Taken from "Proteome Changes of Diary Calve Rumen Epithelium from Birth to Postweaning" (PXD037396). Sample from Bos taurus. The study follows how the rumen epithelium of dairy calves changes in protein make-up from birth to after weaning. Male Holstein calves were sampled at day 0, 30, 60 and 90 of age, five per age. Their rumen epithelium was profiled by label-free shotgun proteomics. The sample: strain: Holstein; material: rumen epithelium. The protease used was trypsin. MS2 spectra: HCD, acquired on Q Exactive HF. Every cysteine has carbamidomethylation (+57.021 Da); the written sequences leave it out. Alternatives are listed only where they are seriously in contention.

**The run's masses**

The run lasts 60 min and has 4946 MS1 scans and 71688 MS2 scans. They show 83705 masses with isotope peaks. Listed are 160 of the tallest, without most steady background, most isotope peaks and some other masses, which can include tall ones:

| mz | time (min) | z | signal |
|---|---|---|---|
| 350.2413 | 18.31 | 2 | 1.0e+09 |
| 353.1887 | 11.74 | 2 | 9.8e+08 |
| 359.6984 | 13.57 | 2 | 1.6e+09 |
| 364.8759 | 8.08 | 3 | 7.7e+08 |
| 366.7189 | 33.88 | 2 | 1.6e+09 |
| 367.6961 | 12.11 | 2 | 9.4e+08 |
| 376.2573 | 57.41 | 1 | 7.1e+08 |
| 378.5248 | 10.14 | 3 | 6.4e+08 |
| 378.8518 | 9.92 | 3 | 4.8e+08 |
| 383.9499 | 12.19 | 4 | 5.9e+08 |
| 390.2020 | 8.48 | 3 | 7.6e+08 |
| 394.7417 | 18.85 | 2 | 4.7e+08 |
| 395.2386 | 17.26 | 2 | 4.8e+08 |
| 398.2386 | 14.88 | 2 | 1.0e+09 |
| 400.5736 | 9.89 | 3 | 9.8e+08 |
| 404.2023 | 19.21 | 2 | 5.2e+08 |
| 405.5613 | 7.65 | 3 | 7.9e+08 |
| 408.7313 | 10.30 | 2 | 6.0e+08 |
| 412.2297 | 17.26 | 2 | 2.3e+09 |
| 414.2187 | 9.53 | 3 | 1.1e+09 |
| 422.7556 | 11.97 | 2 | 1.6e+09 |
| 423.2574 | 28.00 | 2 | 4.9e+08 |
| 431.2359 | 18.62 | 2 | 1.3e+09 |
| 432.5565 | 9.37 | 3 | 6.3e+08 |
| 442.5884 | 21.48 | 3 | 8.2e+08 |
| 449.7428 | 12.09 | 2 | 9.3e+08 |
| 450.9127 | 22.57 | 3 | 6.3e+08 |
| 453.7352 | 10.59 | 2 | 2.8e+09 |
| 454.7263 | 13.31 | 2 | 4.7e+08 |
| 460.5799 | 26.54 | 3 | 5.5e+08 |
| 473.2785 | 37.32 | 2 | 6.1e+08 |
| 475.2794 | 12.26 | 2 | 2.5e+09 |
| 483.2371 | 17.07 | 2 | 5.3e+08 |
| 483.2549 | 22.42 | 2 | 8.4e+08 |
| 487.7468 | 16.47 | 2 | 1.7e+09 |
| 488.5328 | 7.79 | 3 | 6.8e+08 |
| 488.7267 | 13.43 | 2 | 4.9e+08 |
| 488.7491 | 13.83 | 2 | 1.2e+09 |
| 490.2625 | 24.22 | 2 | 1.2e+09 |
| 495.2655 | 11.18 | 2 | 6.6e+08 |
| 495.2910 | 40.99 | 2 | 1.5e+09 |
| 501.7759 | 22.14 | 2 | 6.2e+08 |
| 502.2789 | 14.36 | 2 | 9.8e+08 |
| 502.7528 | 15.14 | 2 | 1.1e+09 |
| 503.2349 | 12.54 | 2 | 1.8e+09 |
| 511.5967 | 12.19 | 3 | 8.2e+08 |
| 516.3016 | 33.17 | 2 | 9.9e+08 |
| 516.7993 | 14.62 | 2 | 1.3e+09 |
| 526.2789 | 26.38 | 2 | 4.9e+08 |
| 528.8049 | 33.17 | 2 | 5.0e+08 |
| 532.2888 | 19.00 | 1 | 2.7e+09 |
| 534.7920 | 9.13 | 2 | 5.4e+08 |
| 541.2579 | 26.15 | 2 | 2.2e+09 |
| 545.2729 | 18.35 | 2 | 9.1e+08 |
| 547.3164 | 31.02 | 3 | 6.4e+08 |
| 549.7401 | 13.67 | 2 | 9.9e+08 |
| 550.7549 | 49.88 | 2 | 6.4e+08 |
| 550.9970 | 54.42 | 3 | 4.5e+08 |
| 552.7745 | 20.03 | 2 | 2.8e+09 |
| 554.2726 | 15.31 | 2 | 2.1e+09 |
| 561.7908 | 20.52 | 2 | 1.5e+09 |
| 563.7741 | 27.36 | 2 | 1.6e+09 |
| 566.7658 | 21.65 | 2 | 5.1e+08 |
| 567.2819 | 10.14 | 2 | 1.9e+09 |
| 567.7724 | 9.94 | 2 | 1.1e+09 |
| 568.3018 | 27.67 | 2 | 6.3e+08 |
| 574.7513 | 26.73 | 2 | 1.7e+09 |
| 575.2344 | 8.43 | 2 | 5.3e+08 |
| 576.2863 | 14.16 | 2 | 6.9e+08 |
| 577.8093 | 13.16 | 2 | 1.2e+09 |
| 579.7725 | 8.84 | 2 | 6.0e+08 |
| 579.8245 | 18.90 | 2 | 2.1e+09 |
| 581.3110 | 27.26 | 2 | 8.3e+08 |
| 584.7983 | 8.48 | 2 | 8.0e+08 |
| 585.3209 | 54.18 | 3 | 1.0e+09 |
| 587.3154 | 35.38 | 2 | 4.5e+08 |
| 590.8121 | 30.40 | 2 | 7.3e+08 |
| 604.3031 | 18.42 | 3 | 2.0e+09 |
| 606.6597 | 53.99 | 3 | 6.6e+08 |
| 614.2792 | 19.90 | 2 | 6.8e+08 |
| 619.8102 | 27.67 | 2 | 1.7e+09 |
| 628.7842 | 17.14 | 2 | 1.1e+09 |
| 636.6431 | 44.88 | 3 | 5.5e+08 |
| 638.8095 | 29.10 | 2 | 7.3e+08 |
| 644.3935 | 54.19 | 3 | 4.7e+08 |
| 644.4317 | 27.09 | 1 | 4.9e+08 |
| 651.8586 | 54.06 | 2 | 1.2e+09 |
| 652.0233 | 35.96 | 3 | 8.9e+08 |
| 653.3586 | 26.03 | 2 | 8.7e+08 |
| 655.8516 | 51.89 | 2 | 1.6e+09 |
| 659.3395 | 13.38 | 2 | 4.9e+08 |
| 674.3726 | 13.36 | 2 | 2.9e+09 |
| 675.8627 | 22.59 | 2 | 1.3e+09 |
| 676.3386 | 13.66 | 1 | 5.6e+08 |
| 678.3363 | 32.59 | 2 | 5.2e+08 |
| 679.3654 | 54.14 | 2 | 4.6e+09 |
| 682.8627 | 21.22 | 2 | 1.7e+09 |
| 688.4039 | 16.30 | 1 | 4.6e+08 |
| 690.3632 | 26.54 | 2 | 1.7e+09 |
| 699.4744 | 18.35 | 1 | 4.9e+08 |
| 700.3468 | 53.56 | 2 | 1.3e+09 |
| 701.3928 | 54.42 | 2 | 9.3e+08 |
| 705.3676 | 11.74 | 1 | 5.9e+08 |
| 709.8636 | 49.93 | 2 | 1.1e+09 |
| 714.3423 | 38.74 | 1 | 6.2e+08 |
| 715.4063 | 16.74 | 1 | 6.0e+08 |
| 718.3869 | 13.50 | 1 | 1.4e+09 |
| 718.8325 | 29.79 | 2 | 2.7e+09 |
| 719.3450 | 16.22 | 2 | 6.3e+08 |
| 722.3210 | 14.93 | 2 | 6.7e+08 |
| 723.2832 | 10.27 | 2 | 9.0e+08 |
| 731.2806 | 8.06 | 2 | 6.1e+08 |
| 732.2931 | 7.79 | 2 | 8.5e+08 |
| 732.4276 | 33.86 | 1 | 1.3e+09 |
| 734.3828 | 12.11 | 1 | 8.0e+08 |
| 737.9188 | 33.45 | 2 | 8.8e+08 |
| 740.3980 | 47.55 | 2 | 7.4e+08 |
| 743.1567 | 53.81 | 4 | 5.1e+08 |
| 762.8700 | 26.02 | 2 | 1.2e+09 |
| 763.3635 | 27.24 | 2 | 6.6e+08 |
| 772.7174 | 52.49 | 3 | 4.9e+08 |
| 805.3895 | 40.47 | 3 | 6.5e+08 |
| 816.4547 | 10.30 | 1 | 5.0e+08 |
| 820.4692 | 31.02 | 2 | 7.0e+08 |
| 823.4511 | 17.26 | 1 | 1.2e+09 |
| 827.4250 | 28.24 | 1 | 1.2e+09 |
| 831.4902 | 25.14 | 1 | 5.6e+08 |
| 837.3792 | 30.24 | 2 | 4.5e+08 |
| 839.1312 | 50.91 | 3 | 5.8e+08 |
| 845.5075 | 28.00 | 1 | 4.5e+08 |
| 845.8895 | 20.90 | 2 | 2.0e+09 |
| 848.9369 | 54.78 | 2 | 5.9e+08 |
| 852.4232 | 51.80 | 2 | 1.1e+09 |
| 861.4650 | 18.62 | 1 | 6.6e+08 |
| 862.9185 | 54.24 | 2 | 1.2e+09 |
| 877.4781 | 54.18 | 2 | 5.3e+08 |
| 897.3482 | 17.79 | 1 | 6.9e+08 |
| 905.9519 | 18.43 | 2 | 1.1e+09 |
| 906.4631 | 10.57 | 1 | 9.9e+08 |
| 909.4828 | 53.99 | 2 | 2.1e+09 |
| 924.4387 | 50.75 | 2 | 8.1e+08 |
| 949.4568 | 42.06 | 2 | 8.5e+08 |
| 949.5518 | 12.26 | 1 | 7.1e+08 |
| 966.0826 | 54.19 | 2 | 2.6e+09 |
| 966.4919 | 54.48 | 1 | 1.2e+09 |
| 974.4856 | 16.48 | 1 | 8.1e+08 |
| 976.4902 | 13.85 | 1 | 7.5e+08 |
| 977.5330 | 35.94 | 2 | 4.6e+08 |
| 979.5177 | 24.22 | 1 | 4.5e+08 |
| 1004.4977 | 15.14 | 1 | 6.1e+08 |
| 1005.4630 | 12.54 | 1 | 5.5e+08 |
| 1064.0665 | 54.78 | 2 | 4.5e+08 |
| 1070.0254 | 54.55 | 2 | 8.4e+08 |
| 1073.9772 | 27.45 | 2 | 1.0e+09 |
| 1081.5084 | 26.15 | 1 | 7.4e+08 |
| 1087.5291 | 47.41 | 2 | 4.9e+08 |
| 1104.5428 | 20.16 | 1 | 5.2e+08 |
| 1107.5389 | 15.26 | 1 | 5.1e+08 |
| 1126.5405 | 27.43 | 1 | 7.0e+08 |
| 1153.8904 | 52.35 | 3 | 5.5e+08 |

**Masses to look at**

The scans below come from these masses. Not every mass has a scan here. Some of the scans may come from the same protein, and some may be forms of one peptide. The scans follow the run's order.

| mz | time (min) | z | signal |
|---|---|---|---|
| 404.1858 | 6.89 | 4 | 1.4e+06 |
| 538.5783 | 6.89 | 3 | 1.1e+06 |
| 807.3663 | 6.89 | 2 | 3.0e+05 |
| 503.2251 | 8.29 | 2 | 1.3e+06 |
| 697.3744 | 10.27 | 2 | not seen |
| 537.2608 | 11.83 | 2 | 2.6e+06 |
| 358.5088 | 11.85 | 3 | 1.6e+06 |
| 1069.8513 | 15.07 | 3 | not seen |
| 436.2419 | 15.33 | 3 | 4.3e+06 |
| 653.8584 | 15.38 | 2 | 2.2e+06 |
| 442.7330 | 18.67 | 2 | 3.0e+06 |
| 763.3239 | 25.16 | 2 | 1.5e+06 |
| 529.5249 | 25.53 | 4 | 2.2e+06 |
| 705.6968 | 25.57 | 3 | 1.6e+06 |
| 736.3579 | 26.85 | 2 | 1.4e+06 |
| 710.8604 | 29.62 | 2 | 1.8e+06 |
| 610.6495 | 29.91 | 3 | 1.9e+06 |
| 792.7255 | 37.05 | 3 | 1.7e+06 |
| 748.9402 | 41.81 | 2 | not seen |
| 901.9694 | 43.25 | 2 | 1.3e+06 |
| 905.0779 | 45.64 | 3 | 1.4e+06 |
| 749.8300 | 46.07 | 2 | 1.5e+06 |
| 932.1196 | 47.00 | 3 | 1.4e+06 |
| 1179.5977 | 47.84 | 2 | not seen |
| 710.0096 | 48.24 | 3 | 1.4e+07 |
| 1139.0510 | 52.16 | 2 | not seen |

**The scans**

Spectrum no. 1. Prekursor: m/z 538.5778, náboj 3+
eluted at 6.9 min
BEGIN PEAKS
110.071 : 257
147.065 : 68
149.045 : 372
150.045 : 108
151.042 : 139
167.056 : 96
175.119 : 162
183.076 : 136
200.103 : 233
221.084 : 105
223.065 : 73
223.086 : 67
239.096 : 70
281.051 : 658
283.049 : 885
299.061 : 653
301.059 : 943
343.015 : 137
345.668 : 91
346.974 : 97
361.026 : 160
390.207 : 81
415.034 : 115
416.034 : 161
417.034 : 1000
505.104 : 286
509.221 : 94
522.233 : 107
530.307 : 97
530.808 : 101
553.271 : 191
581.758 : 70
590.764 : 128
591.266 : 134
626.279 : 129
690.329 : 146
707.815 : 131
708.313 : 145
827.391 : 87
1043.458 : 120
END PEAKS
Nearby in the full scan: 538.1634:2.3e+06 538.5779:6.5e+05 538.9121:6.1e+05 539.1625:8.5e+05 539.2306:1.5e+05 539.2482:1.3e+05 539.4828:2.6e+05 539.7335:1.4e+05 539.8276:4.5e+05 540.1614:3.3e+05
Fragment assignments: imm H (110.07) | y1+ (175.12) | b2-NH3+ (183.08) | b2+ (200.10) | y5++ (345.67) | y3+ (390.21) | y8++ (522.23) | y4+ (553.27) | y9-H2O++ (581.76) | y9++ (590.76) | y9++ 13C (591.27) | y10++ (626.28) | y5+ (690.33) | y11++ (707.82) | y11++ 13C (708.31) | y6+ (827.39) | y8+ (1043.46)
Plausible peptides:
1) AQYAHSEHHYSQR	0.99
From: Plakophilin-2 (PKP2, A4IF71)

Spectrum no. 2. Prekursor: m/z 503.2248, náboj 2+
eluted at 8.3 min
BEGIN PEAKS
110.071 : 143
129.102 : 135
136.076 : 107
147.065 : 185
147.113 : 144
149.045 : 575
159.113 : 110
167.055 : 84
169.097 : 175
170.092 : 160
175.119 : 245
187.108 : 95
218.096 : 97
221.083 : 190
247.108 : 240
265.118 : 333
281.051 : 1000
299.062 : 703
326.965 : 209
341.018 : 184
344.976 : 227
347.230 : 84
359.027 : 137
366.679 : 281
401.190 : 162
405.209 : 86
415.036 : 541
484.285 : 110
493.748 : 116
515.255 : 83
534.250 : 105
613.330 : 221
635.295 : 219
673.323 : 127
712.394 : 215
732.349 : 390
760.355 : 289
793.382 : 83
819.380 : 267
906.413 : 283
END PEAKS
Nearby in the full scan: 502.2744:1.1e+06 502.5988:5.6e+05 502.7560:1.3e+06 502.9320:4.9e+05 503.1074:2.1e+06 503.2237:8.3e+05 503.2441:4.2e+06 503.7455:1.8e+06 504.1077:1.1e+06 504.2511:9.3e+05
Fragment assignments: y1+ (175.12) | a2+ (218.10) | y5+ (515.26) | y7+ (673.32) | y8+ (760.36)
Plausible peptides:
1) NMSSAGPEGR	0.90
From: Plakophilin-2 (PKP2, A4IF71)
Probable second peptide in the scan: VSSPTETER, charge 2, m/z 503.25; its peaks: b2+ (187.11) | y3+ (405.21) | y4+ (534.25) | y5+ (635.30) | y6+ (732.35) | y7+ (819.38) | y8+ (906.41)

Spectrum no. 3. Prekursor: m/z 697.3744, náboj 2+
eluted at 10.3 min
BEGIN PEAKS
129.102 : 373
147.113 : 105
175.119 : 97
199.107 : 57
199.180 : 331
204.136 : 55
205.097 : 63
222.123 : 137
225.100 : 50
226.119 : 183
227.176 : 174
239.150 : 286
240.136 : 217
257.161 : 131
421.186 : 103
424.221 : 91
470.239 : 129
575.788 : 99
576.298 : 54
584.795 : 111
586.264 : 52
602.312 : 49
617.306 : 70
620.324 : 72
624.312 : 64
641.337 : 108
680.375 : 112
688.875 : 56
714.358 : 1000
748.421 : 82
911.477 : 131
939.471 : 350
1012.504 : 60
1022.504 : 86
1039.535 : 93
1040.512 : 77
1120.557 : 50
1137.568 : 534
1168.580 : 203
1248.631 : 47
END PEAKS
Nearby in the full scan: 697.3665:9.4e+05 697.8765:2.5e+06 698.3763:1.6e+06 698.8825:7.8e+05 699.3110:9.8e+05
Fragment assignments: y1-H2O+ (129.10) | y1+ (147.11) | internal-PT (199.11) | y2+ (204.14) | internal-QP (226.12) | b2-H2O+ (239.15) | b2-NH3+ (240.14) | b2+ (257.16) | y4+ (421.19) | internal-QPTP (424.22) | y9++ (470.24) | y6+ (617.31) | b12++ (624.31) | b6+ (680.38) | y7+ (714.36) | y9+ (939.47) | y10-H2O+ (1022.50) | y10+ (1040.51) | y11+ (1137.57)
Plausible peptides:
1) KQPTPQPPVGCGK	0.90
From: LOR protein (LORICRIN, Q17QL6)

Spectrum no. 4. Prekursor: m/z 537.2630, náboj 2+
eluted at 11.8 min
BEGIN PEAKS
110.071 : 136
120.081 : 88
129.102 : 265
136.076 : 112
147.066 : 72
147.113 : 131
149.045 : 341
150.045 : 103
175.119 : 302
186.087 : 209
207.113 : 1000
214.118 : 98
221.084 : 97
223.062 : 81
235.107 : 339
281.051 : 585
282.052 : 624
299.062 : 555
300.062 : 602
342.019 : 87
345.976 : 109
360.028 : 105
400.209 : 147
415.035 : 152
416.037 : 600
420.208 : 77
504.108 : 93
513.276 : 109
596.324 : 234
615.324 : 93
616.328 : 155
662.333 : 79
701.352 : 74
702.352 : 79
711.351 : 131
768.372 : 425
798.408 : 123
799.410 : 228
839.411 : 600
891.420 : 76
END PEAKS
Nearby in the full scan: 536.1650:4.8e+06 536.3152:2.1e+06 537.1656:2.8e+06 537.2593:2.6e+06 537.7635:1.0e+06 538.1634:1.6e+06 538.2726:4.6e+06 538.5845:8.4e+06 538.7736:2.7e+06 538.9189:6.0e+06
Fragment assignments: imm H (110.07) | imm F (120.08) | y1+ (175.12) | a2+ (207.11) | b2+ (235.11) | y8++ (420.21) | y5+ (596.32) | y6+ (711.35) | y7+ (768.37) | y8+ (839.41)
Plausible peptides:
1) SFAGN[+0.9840]GNLHR	0.98
From: Plakophilin-2 (PKP2, A4IF71)

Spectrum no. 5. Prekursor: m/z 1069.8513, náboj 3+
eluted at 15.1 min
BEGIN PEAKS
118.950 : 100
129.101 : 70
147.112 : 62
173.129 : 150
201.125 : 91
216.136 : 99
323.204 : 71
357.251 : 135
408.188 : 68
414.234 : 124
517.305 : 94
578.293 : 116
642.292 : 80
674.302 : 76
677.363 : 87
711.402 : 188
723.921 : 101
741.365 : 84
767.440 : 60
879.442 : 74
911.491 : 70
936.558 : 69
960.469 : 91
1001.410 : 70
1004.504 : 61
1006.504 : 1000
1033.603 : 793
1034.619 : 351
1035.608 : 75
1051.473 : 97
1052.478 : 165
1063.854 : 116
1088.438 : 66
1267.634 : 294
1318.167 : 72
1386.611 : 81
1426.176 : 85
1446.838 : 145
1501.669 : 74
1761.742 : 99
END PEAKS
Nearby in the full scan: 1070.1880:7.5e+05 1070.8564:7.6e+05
Fragment assignments: y1-H2O+ (129.10) | y1+ (147.11) | a2+ (173.13) | b2+ (201.13) | internal-SK (216.14) | y3+ (357.25) | internal-PTSK (414.23) | y9++ (517.31) | b6+ (674.30) | internal-PPKPEQ (677.36) | y6+ (711.40) | y13++ (723.92) | y14++ (767.44) | y16++ (911.49) | y8+ (936.56) | y17-NH3++ (960.47) | y9+ (1033.60) | prec-H2O+++ (1063.85) | y22++ (1267.63) | y23++ (1318.17) | b12+ (1386.61) | b25++ (1426.18) | y13+ (1446.84) | b15+ (1761.74)
Plausible peptides:
1) SLENETPNKEEDCQSPTSKPPKPEQPLK	0.90
From: Eukaryotic translation initiation factor 4B (EIF4B, F1MYS7)

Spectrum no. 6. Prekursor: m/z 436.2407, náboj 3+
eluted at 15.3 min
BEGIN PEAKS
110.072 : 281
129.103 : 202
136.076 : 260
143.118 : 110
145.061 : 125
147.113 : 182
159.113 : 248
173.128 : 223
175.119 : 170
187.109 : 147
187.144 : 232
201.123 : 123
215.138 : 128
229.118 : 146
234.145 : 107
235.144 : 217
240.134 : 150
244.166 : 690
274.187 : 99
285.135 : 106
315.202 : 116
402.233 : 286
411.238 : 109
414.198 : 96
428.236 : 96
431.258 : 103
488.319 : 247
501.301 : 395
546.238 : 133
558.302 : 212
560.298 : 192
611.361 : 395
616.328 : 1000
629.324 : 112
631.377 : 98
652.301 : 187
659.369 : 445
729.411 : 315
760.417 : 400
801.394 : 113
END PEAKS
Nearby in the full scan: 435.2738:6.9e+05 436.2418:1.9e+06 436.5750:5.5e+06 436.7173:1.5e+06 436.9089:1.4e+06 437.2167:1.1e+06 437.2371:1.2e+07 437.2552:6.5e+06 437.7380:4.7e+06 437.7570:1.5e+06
Fragment assignments: imm H (110.07) | y1-H2O+ (129.10) | y1+ (147.11) | a2+ (159.11) | b2+ (187.11) | y2+ (234.15) | y7-H2O++ (402.23) | y7++ (411.24)
Plausible peptides:
1) VSVAEHSLHLSK	0.90
From: Peroxiredoxin-4 (PRDX4, Q9BGI2)
Probable second peptide in the scan: GSLDVSAPK, charge 2, m/z 437.24; its peaks: b2+ (145.06) | y2+ (244.17) | y3+ (315.20) | y5+ (501.30) | y6+ (616.33) | y7+ (729.41)

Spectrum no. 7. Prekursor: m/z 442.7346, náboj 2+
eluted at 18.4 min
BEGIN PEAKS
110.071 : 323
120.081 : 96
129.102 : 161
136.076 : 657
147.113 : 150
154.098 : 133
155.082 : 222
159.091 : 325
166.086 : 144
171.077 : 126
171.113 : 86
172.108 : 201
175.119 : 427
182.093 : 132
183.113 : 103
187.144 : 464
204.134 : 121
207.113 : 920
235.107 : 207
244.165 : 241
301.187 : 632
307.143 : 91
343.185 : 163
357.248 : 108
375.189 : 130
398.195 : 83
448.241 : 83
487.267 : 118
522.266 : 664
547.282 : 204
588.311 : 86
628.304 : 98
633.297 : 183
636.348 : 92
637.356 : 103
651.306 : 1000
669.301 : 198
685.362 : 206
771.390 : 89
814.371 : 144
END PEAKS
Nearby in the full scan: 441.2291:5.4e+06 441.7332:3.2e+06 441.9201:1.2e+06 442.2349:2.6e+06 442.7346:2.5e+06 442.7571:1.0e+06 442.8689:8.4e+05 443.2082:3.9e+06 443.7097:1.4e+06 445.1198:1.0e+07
Fragment assignments: y1-H2O+ (129.10) | y1+ (147.11) | imm W (159.09) | a2+ (172.11) | b2-H2O+ (182.09) | y2+ (204.13) | y3+ (301.19) | y6++ (343.19) | y4+ (487.27) | y5+ (588.31) | y6+ (685.36)
Plausible peptides:
1) QAPTWPGK	0.99
From: LOR protein (LORICRIN, Q17QL6)

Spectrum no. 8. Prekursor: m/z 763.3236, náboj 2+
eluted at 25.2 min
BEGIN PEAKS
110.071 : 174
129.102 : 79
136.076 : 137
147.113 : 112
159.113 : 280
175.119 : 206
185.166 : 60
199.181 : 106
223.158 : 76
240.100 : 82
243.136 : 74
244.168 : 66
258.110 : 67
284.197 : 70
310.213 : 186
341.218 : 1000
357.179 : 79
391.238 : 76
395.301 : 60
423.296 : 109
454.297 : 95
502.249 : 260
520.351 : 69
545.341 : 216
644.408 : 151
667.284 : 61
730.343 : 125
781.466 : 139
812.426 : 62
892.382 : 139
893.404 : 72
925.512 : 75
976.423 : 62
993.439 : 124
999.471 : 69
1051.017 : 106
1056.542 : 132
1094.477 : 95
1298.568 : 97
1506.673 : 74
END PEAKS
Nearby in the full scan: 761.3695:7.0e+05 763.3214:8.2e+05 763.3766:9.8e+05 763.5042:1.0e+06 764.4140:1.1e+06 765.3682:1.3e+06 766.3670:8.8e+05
Fragment assignments: y1-H2O+ (129.10) | imm Y (136.08) | y1+ (147.11) | b2-H2O+ (240.10) | b2+ (258.11) | y4+ (502.25) | y6+ (730.34) | y8+ (976.42)
Plausible peptides:
1) EQYQDMPMPEEK isolated at M+1	0.85
2) none of these	0.15
From: Plakophilin-2 (PKP2, A4IF71)

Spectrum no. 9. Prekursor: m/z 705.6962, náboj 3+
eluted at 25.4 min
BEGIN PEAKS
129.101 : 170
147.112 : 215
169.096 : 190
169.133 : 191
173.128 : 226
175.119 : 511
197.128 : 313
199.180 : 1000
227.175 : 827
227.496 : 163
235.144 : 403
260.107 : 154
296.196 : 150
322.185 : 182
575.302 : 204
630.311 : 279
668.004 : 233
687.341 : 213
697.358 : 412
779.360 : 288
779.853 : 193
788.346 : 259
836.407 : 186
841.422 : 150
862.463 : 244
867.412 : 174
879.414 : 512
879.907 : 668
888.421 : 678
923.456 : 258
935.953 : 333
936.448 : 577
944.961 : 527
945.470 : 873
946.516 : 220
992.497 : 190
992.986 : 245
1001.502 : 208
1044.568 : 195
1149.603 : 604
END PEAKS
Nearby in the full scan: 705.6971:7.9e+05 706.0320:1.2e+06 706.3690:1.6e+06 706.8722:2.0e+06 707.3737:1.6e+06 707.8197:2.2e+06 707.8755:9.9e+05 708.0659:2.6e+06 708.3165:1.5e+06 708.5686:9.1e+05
Fragment assignments: y1+ (175.12) | a2+ (199.18) | b2+ (227.18) | y17+++ (630.31) | y18+++ (668.00) | y14-H2O++ (779.36) | y14-NH3++ (779.85) | y16-H2O++ (879.41) | y16-NH3++ (879.91) | y16++ (888.42) | y17-H2O++ (935.95) | y17-NH3++ (936.45) | y17++ (944.96) | y17++ 13C (945.47) | y18-H2O++ (992.50) | y18-NH3++ (992.99) | y18++ (1001.50)
Plausible peptides:
1) ILISLATGNREEGGEDRER	0.90
From: Annexin A6 (ANXA6, P79134)

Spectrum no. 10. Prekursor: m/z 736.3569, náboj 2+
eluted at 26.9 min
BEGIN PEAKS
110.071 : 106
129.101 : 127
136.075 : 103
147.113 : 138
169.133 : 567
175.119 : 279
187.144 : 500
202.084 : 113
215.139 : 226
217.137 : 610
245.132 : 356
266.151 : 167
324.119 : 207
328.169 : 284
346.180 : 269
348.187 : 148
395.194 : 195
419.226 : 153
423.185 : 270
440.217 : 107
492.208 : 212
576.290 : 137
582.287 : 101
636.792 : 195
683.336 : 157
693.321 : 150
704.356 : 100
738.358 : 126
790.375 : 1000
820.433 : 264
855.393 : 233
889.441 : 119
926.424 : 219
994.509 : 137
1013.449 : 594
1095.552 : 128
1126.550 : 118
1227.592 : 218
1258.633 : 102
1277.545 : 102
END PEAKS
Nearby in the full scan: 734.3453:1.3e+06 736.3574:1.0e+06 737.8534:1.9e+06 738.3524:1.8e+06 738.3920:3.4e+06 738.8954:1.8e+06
Fragment assignments: y1-H2O+ (129.10) | imm Y (136.08) | y1+ (147.11) | a2+ (217.14) | b2+ (245.13) | b3-H2O+ (328.17) | b3+ (346.18) | y3+ (348.19) | y4+ (419.23) | internal-TYAS (423.19) | y5+ (582.29) | y6+ (683.34) | y8+ (855.39) | y9+ (926.42) | y10+ (1013.45) | y11+ (1126.55) | y12+ (1227.59)
Plausible peptides:
1) IMTISAGDTYASNK	0.99
From: Plakophilin-2 (PKP2, A4IF71)

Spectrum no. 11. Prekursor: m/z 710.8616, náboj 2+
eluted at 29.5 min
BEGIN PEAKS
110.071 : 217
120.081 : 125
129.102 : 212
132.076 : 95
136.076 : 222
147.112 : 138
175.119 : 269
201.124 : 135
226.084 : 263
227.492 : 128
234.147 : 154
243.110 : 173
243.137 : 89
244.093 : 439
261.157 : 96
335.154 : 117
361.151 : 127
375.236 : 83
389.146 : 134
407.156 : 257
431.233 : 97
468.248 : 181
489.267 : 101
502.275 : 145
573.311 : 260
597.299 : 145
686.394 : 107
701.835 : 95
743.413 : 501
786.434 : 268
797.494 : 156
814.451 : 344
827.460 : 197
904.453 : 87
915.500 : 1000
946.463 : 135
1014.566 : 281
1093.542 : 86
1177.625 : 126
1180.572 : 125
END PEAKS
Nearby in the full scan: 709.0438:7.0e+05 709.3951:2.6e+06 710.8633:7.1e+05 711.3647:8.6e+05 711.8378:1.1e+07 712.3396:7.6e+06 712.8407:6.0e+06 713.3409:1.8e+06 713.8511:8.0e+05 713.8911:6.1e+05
Fragment assignments: imm Y (136.08) | y1+ (175.12) | internal-VT (201.12) | b2-H2O+ (226.08) | b2+ (244.09) | b3-H2O+ (389.15) | b3+ (407.16) | y4+ (431.23) | y5+ (502.28) | y6+ (573.31) | y7+ (686.39) | y8+ (743.41) | y9+ (814.45) | y10+ (915.50) | y11+ (1014.57) | y12+ (1177.63)
Plausible peptides:
1) ENYVTAGLAAGQAR	0.99
From: Plakophilin-2 (PKP2, A4IF71)

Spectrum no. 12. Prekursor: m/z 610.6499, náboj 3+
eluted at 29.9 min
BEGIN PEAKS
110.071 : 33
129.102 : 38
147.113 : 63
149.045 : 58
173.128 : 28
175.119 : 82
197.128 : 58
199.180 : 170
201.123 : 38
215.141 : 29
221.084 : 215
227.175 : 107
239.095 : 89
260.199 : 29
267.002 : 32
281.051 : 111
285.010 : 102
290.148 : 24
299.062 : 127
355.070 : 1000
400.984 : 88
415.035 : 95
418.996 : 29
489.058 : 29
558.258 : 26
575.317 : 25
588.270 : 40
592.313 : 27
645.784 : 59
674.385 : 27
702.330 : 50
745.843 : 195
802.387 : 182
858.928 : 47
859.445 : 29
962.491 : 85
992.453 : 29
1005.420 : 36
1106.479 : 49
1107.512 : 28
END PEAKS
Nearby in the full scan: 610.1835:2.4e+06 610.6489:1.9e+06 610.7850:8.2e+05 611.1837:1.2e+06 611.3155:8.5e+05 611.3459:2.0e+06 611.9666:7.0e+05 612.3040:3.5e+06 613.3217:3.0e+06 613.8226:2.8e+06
Relative to scan 9, the neutral mass is about 285.14 Da lighter. The peaks in common include that scan's b2+ and y1+. Shifted by that mass, divided by the ion's charge: that scan's y16++ to 745.84 (y14++ here), y17++ to 802.39 (y15++ here), y18++ to 858.93 (y16++ here).
Fragment assignments: y1+ (175.12) | a2+ (199.18) | b2+ (227.18) | y2+ (290.15) | y12++ (645.78) | y13++ (702.33) | y14++ (745.84) | y15++ (802.39) | y16++ (858.93)
Plausible peptides:
1) ILISLATGNREEGGEDR	0.90
From: Annexin A6 (ANXA6, P79134)

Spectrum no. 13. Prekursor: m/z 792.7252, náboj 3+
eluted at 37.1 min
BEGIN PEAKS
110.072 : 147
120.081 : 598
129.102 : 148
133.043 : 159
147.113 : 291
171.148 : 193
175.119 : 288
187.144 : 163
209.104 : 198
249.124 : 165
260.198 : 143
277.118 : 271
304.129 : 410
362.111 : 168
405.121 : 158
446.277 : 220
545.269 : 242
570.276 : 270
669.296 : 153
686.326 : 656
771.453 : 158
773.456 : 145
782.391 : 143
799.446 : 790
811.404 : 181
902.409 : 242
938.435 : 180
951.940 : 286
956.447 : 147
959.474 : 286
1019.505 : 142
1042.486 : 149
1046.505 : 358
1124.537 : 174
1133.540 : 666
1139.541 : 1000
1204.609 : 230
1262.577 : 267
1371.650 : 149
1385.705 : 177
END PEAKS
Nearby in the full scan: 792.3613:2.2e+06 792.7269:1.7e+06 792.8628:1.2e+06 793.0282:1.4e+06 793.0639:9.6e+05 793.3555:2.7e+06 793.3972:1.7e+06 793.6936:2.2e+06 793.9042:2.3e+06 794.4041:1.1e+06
Fragment assignments: imm H (110.07) | y1+ (175.12) | b2+ (209.10) | y11++ (570.28) | b6+ (669.30) | b7+ (782.39) | y7+ (811.40) | b9-H2O+ (938.44) | b9+ (956.45) | y10+ (1042.49) | b11+ (1124.54) | y11+ (1139.54)
Plausible peptides:
1) AHSLMELSSPALPSGSPHLDSSR	0.90
From: Stromal interaction molecule 1 (STIM1, Q58CP9)
Probable second peptide in the scan: SSFESSCPQQWIK, charge 2, m/z 792.36; its peaks: y1+ (147.11) | y2+ (260.20) | y3+ (446.28) | y6+ (799.45) | y7+ (959.47) | y8+ (1046.51) | y9+ (1133.54) | y10+ (1262.58)

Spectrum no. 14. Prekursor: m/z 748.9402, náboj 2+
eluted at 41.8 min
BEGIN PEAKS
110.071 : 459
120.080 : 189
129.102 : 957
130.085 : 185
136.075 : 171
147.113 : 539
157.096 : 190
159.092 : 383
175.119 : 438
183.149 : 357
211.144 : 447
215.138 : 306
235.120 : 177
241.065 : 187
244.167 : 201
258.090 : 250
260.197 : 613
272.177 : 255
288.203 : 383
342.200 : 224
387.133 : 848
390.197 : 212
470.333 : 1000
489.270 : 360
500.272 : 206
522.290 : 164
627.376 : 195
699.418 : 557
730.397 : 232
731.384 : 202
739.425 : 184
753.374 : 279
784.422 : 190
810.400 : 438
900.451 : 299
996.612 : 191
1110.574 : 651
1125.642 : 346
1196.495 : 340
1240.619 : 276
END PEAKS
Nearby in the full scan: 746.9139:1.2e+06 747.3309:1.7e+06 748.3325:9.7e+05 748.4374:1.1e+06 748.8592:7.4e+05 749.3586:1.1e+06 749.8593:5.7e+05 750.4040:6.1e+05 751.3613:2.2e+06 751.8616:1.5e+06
Fragment assignments: y1-H2O+ (129.10) | y1-NH3+ (130.09) | y1+ (147.11) | a2+ (215.14) | y2+ (260.20) | y4+ (470.33) | b4+ (500.27) | y11++ (627.38) | prec-H2O++ (739.43) | y9+ (996.61) | y10+ (1125.64)
Plausible peptides:
1) ELKENGELLPILK isolated at M+1	0.99
From: Glutaredoxin-3 (GLRX3, Q58DA7)

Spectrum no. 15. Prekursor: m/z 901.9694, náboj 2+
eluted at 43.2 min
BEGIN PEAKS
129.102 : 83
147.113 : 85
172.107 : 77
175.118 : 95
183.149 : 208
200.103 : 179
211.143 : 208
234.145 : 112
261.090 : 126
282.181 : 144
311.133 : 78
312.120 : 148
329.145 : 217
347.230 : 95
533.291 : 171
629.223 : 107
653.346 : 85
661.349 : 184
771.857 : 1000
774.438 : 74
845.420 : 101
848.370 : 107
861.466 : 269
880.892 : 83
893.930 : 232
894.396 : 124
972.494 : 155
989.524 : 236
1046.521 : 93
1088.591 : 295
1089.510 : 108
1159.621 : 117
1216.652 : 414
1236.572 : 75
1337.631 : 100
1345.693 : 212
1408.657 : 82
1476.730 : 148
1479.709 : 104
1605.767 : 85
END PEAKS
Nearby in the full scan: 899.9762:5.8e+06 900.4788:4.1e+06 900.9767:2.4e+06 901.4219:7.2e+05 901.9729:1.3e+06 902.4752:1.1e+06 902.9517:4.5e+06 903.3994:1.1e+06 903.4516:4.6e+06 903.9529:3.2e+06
Fragment assignments: y1-H2O+ (129.10) | y1+ (147.11) | a2+ (183.15) | b2+ (211.14) | y14++ (845.42) | y6+ (848.37) | y8+ (1089.51) | y9+ (1236.57) | y10+ (1337.63) | y11+ (1408.66) | y12+ (1479.71)
Plausible peptides:
1) IPIAATFIQHECFQK	0.99
From: Plakophilin-2 (PKP2, A4IF71)
Probable second peptide in the scan: QAEMEGAVQSIQGELSK, charge 2, m/z 902.94; its peaks: b2+ (200.10) | y2+ (234.15) | b3+ (329.15) | y3+ (347.23) | y5+ (533.29) | y6+ (661.35) | y7+ (774.44) | y8+ (861.47) | y9+ (989.52) | y10+ (1088.59) | y11+ (1159.62) | y12+ (1216.65) | y13+ (1345.69) | y14+ (1476.73) | y15+ (1605.77)

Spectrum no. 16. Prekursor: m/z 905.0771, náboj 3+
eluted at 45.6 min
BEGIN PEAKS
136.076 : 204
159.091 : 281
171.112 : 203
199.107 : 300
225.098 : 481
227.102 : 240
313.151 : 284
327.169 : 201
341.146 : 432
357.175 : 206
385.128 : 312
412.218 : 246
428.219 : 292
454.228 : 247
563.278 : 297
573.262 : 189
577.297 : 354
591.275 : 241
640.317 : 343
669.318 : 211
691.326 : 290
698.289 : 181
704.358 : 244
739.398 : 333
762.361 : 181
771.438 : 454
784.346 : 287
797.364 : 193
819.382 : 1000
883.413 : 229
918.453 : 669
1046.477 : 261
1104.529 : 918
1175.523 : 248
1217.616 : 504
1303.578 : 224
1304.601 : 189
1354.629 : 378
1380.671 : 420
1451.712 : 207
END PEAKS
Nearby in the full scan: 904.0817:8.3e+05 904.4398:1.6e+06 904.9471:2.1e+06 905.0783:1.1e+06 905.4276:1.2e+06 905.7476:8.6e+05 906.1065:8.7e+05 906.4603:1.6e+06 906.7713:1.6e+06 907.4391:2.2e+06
Fragment assignments: imm Y (136.08) | imm W (159.09) | y6+ (669.32) | y7+ (784.35) | y8+ (883.41) | y9+ (1046.48) | y10+ (1175.52) | y11+ (1303.58)
Plausible peptides:
1) HGKPTDSTPATWMQEYVDYSNSAK	0.90
From: H/ACA ribonucleoprotein complex subunit DKC1 (DKC1, A7YWH5)

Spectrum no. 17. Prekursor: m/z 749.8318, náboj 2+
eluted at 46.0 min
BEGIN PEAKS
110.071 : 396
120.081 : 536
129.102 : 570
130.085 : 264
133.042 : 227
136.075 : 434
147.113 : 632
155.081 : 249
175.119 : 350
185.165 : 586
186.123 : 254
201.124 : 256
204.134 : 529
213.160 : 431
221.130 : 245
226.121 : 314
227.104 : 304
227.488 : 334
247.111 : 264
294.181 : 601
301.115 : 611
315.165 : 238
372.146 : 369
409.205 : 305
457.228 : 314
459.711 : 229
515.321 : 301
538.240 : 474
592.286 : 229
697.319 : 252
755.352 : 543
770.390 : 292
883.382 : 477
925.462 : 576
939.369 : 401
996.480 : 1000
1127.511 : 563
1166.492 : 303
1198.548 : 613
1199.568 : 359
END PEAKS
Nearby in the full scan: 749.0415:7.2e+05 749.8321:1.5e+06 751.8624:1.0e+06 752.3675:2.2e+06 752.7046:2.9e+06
Fragment assignments: y1-H2O+ (129.10) | y1-NH3+ (130.09) | y1+ (147.11) | y2-H2O+ (186.12) | y2+ (204.13) | b3+ (301.12) | y3-H2O+ (315.17) | b4+ (372.15) | y6+ (697.32) | y7+ (883.38) | b8+ (939.37) | y8+ (996.48) | y9+ (1127.51) | b10+ (1166.49) | y10+ (1198.55)
Plausible peptides:
1) DGQAMLWDLNEGK and a sodium ion in place of a proton (+21.982 Da), position not fixed by the fragments	0.90
From: Small ribosomal subunit protein RACK1 (RACK1, P63243)

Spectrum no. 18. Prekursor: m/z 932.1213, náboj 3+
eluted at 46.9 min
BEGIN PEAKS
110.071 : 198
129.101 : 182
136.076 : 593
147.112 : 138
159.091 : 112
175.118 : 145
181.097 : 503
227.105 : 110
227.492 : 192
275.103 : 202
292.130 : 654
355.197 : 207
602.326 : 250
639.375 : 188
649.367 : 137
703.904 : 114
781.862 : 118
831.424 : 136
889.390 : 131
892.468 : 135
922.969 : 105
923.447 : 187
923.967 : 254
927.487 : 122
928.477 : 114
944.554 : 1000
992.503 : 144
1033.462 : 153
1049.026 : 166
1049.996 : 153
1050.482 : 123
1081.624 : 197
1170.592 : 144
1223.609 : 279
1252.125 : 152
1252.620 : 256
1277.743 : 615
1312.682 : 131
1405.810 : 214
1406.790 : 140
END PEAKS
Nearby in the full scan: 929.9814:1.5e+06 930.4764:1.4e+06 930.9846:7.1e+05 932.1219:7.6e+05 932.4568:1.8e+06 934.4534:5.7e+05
Fragment assignments: imm H (110.07) | imm Y (136.08) | y1+ (175.12) | b2-NH3+ (275.10) | b2+ (292.13) | y11++ (639.38) | y5+ (649.37) | y17++ (927.49) | y8+ (944.55) | y19++ (1049.03) | y9+ (1081.62) | y22++ (1170.59) | y23++ (1252.13) | y23++ 13C (1252.62) | y11+ (1277.74) | y13+ (1405.81)
Plausible peptides:
1) YQYGSVNEADFDGAPVHPVVLTYPR	0.90
From: Plakophilin-2 (PKP2, A4IF71)

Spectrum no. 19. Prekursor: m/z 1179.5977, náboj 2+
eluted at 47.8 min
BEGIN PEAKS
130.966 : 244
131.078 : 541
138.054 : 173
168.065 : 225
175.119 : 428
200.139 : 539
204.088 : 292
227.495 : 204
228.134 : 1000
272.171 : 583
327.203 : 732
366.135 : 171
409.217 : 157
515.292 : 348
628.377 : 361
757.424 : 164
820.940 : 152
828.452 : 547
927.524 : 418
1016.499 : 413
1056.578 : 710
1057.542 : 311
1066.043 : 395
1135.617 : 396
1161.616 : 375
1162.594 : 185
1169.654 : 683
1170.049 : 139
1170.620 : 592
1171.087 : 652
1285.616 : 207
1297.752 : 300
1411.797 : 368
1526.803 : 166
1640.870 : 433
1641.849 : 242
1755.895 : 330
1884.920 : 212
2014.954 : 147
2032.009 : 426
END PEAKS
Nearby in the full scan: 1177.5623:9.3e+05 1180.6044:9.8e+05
Fragment assignments: y1+ (175.12) | a2+ (200.14) | b2+ (228.13) | y2+ (272.17) | b3+ (327.20) | y5+ (515.29) | y6+ (628.38) | y7+ (757.42) | y15++ (820.94) | y8+ (828.45) | y9+ (927.52) | y18++ (1016.50) | y10+ (1056.58) | y19-NH3++ (1057.54) | y19++ (1066.04) | y11+ (1169.65) | prec-NH3++ (1171.09) | b11-NH3+ (1285.62) | y12+ (1297.75) | y13+ (1411.80) | y14+ (1526.80) | y15+ (1640.87) | y16+ (1755.90) | y17+ (1884.92) | y18-NH3+ (2014.95) | y18+ (2032.01)
Plausible peptides:
1) NLVFEDNDNKLEVAELSGVPR	0.99
From: Plakophilin-2 (PKP2, A4IF71)

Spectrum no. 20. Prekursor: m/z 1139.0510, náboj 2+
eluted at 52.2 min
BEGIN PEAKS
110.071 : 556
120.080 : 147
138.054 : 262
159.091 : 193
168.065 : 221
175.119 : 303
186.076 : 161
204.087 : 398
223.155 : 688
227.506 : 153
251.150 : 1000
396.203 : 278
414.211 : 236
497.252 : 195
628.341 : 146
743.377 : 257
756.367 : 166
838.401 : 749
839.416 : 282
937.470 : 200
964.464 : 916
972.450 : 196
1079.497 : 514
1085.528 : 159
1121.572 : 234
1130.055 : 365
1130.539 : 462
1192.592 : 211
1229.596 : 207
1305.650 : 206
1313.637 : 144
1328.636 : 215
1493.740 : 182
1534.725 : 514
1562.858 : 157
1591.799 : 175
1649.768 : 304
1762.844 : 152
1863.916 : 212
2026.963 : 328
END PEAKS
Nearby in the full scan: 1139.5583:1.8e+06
Fragment assignments: imm H (110.07) | imm F (120.08) | y1+ (175.12) | a2+ (223.16) | b2+ (251.15) | b3-H2O+ (396.20) | b3+ (414.21) | b4-H2O+ (497.25) | b5+ (628.34) | b6+ (743.38) | b8-H2O+ (839.42) | y8+ (964.46) | b9+ (972.45) | y9+ (1079.50) | b10+ (1085.53) | prec-H2O++ (1130.06) | prec-NH3++ (1130.54) | y10+ (1192.59) | y11+ (1305.65) | b12+ (1313.64) | y14+ (1534.73) | y15+ (1649.77) | y16+ (1762.84) | y17+ (1863.92) | y18+ (2026.96)
Plausible peptides:
1) HLYTLDGGDIIN[+0.9840]ALCFSPNR	0.99
From: Small ribosomal subunit protein RACK1 (RACK1, P63243)

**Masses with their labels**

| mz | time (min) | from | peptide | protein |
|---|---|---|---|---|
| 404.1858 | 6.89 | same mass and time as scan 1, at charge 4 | AQYAHSEHHYSQR | PKP2 |
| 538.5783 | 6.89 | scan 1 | AQYAHSEHHYSQR | PKP2 |
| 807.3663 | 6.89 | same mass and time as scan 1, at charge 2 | AQYAHSEHHYSQR | PKP2 |
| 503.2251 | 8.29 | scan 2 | NMSSAGPEGR | PKP2 |
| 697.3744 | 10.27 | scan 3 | KQPTPQPPVGCGK | LORICRIN |
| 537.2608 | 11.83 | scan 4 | SFAGN[+0.9840]GNLHR | PKP2 |
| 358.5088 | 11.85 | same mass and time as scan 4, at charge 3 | SFAGN[+0.9840]GNLHR | PKP2 |
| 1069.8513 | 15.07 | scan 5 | SLENETPNKEEDCQSPTSKPPKPEQPLK | EIF4B |
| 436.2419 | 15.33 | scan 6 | VSVAEHSLHLSK | PRDX4 |
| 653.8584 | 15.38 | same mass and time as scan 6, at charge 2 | VSVAEHSLHLSK | PRDX4 |
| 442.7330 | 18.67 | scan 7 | QAPTWPGK | LORICRIN |
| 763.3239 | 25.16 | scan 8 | EQYQDMPMPEEK isolated at M+1 | PKP2 |
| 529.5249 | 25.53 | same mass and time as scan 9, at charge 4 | ILISLATGNREEGGEDRER | ANXA6 |
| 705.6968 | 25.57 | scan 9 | ILISLATGNREEGGEDRER | ANXA6 |
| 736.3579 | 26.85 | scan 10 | IMTISAGDTYASNK | PKP2 |
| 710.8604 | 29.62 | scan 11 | ENYVTAGLAAGQAR | PKP2 |
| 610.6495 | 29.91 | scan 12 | ILISLATGNREEGGEDR | ANXA6 |
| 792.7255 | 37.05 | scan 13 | AHSLMELSSPALPSGSPHLDSSR | STIM1 |
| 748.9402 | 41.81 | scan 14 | ELKENGELLPILK isolated at M+1 | GLRX3 |
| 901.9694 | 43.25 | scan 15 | IPIAATFIQHECFQK | PKP2 |
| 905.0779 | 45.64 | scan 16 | HGKPTDSTPATWMQEYVDYSNSAK | DKC1 |
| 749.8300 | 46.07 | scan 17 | DGQAMLWDLNEGK and a sodium ion in place of a proton (+21.982 Da), position not fixed by the fragments | RACK1 |
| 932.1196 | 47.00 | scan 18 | YQYGSVNEADFDGAPVHPVVLTYPR | PKP2 |
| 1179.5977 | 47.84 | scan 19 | NLVFEDNDNKLEVAELSGVPR | PKP2 |
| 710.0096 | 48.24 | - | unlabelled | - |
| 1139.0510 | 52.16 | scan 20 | HLYTLDGGDIIN[+0.9840]ALCFSPNR | RACK1 |

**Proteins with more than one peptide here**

- Scans 1, 2, 4, 8, 10, 11, 15, 18 and 19: 9 peptides of Plakophilin-2 (PKP2, A4IF71). These scans cover residues 67-76, 156-168, 218-242, 256-269, 361-375, 412-432, 511-520, 604-615 and 769-782 of its 828 residues.
- Scans 3 and 7: 2 peptides of LOR protein (LORICRIN, Q17QL6). These scans cover residues 6-18 and 353-360 of its 360 residues.
- Scans 9 and 12: 2 peptides of Annexin A6 (ANXA6, P79134). These scans cover residues 500-518 of its 673 residues.
- Scans 17 and 20: 2 peptides of Small ribosomal subunit protein RACK1 (RACK1, P63243). These scans cover residues 213-245 of its 317 residues.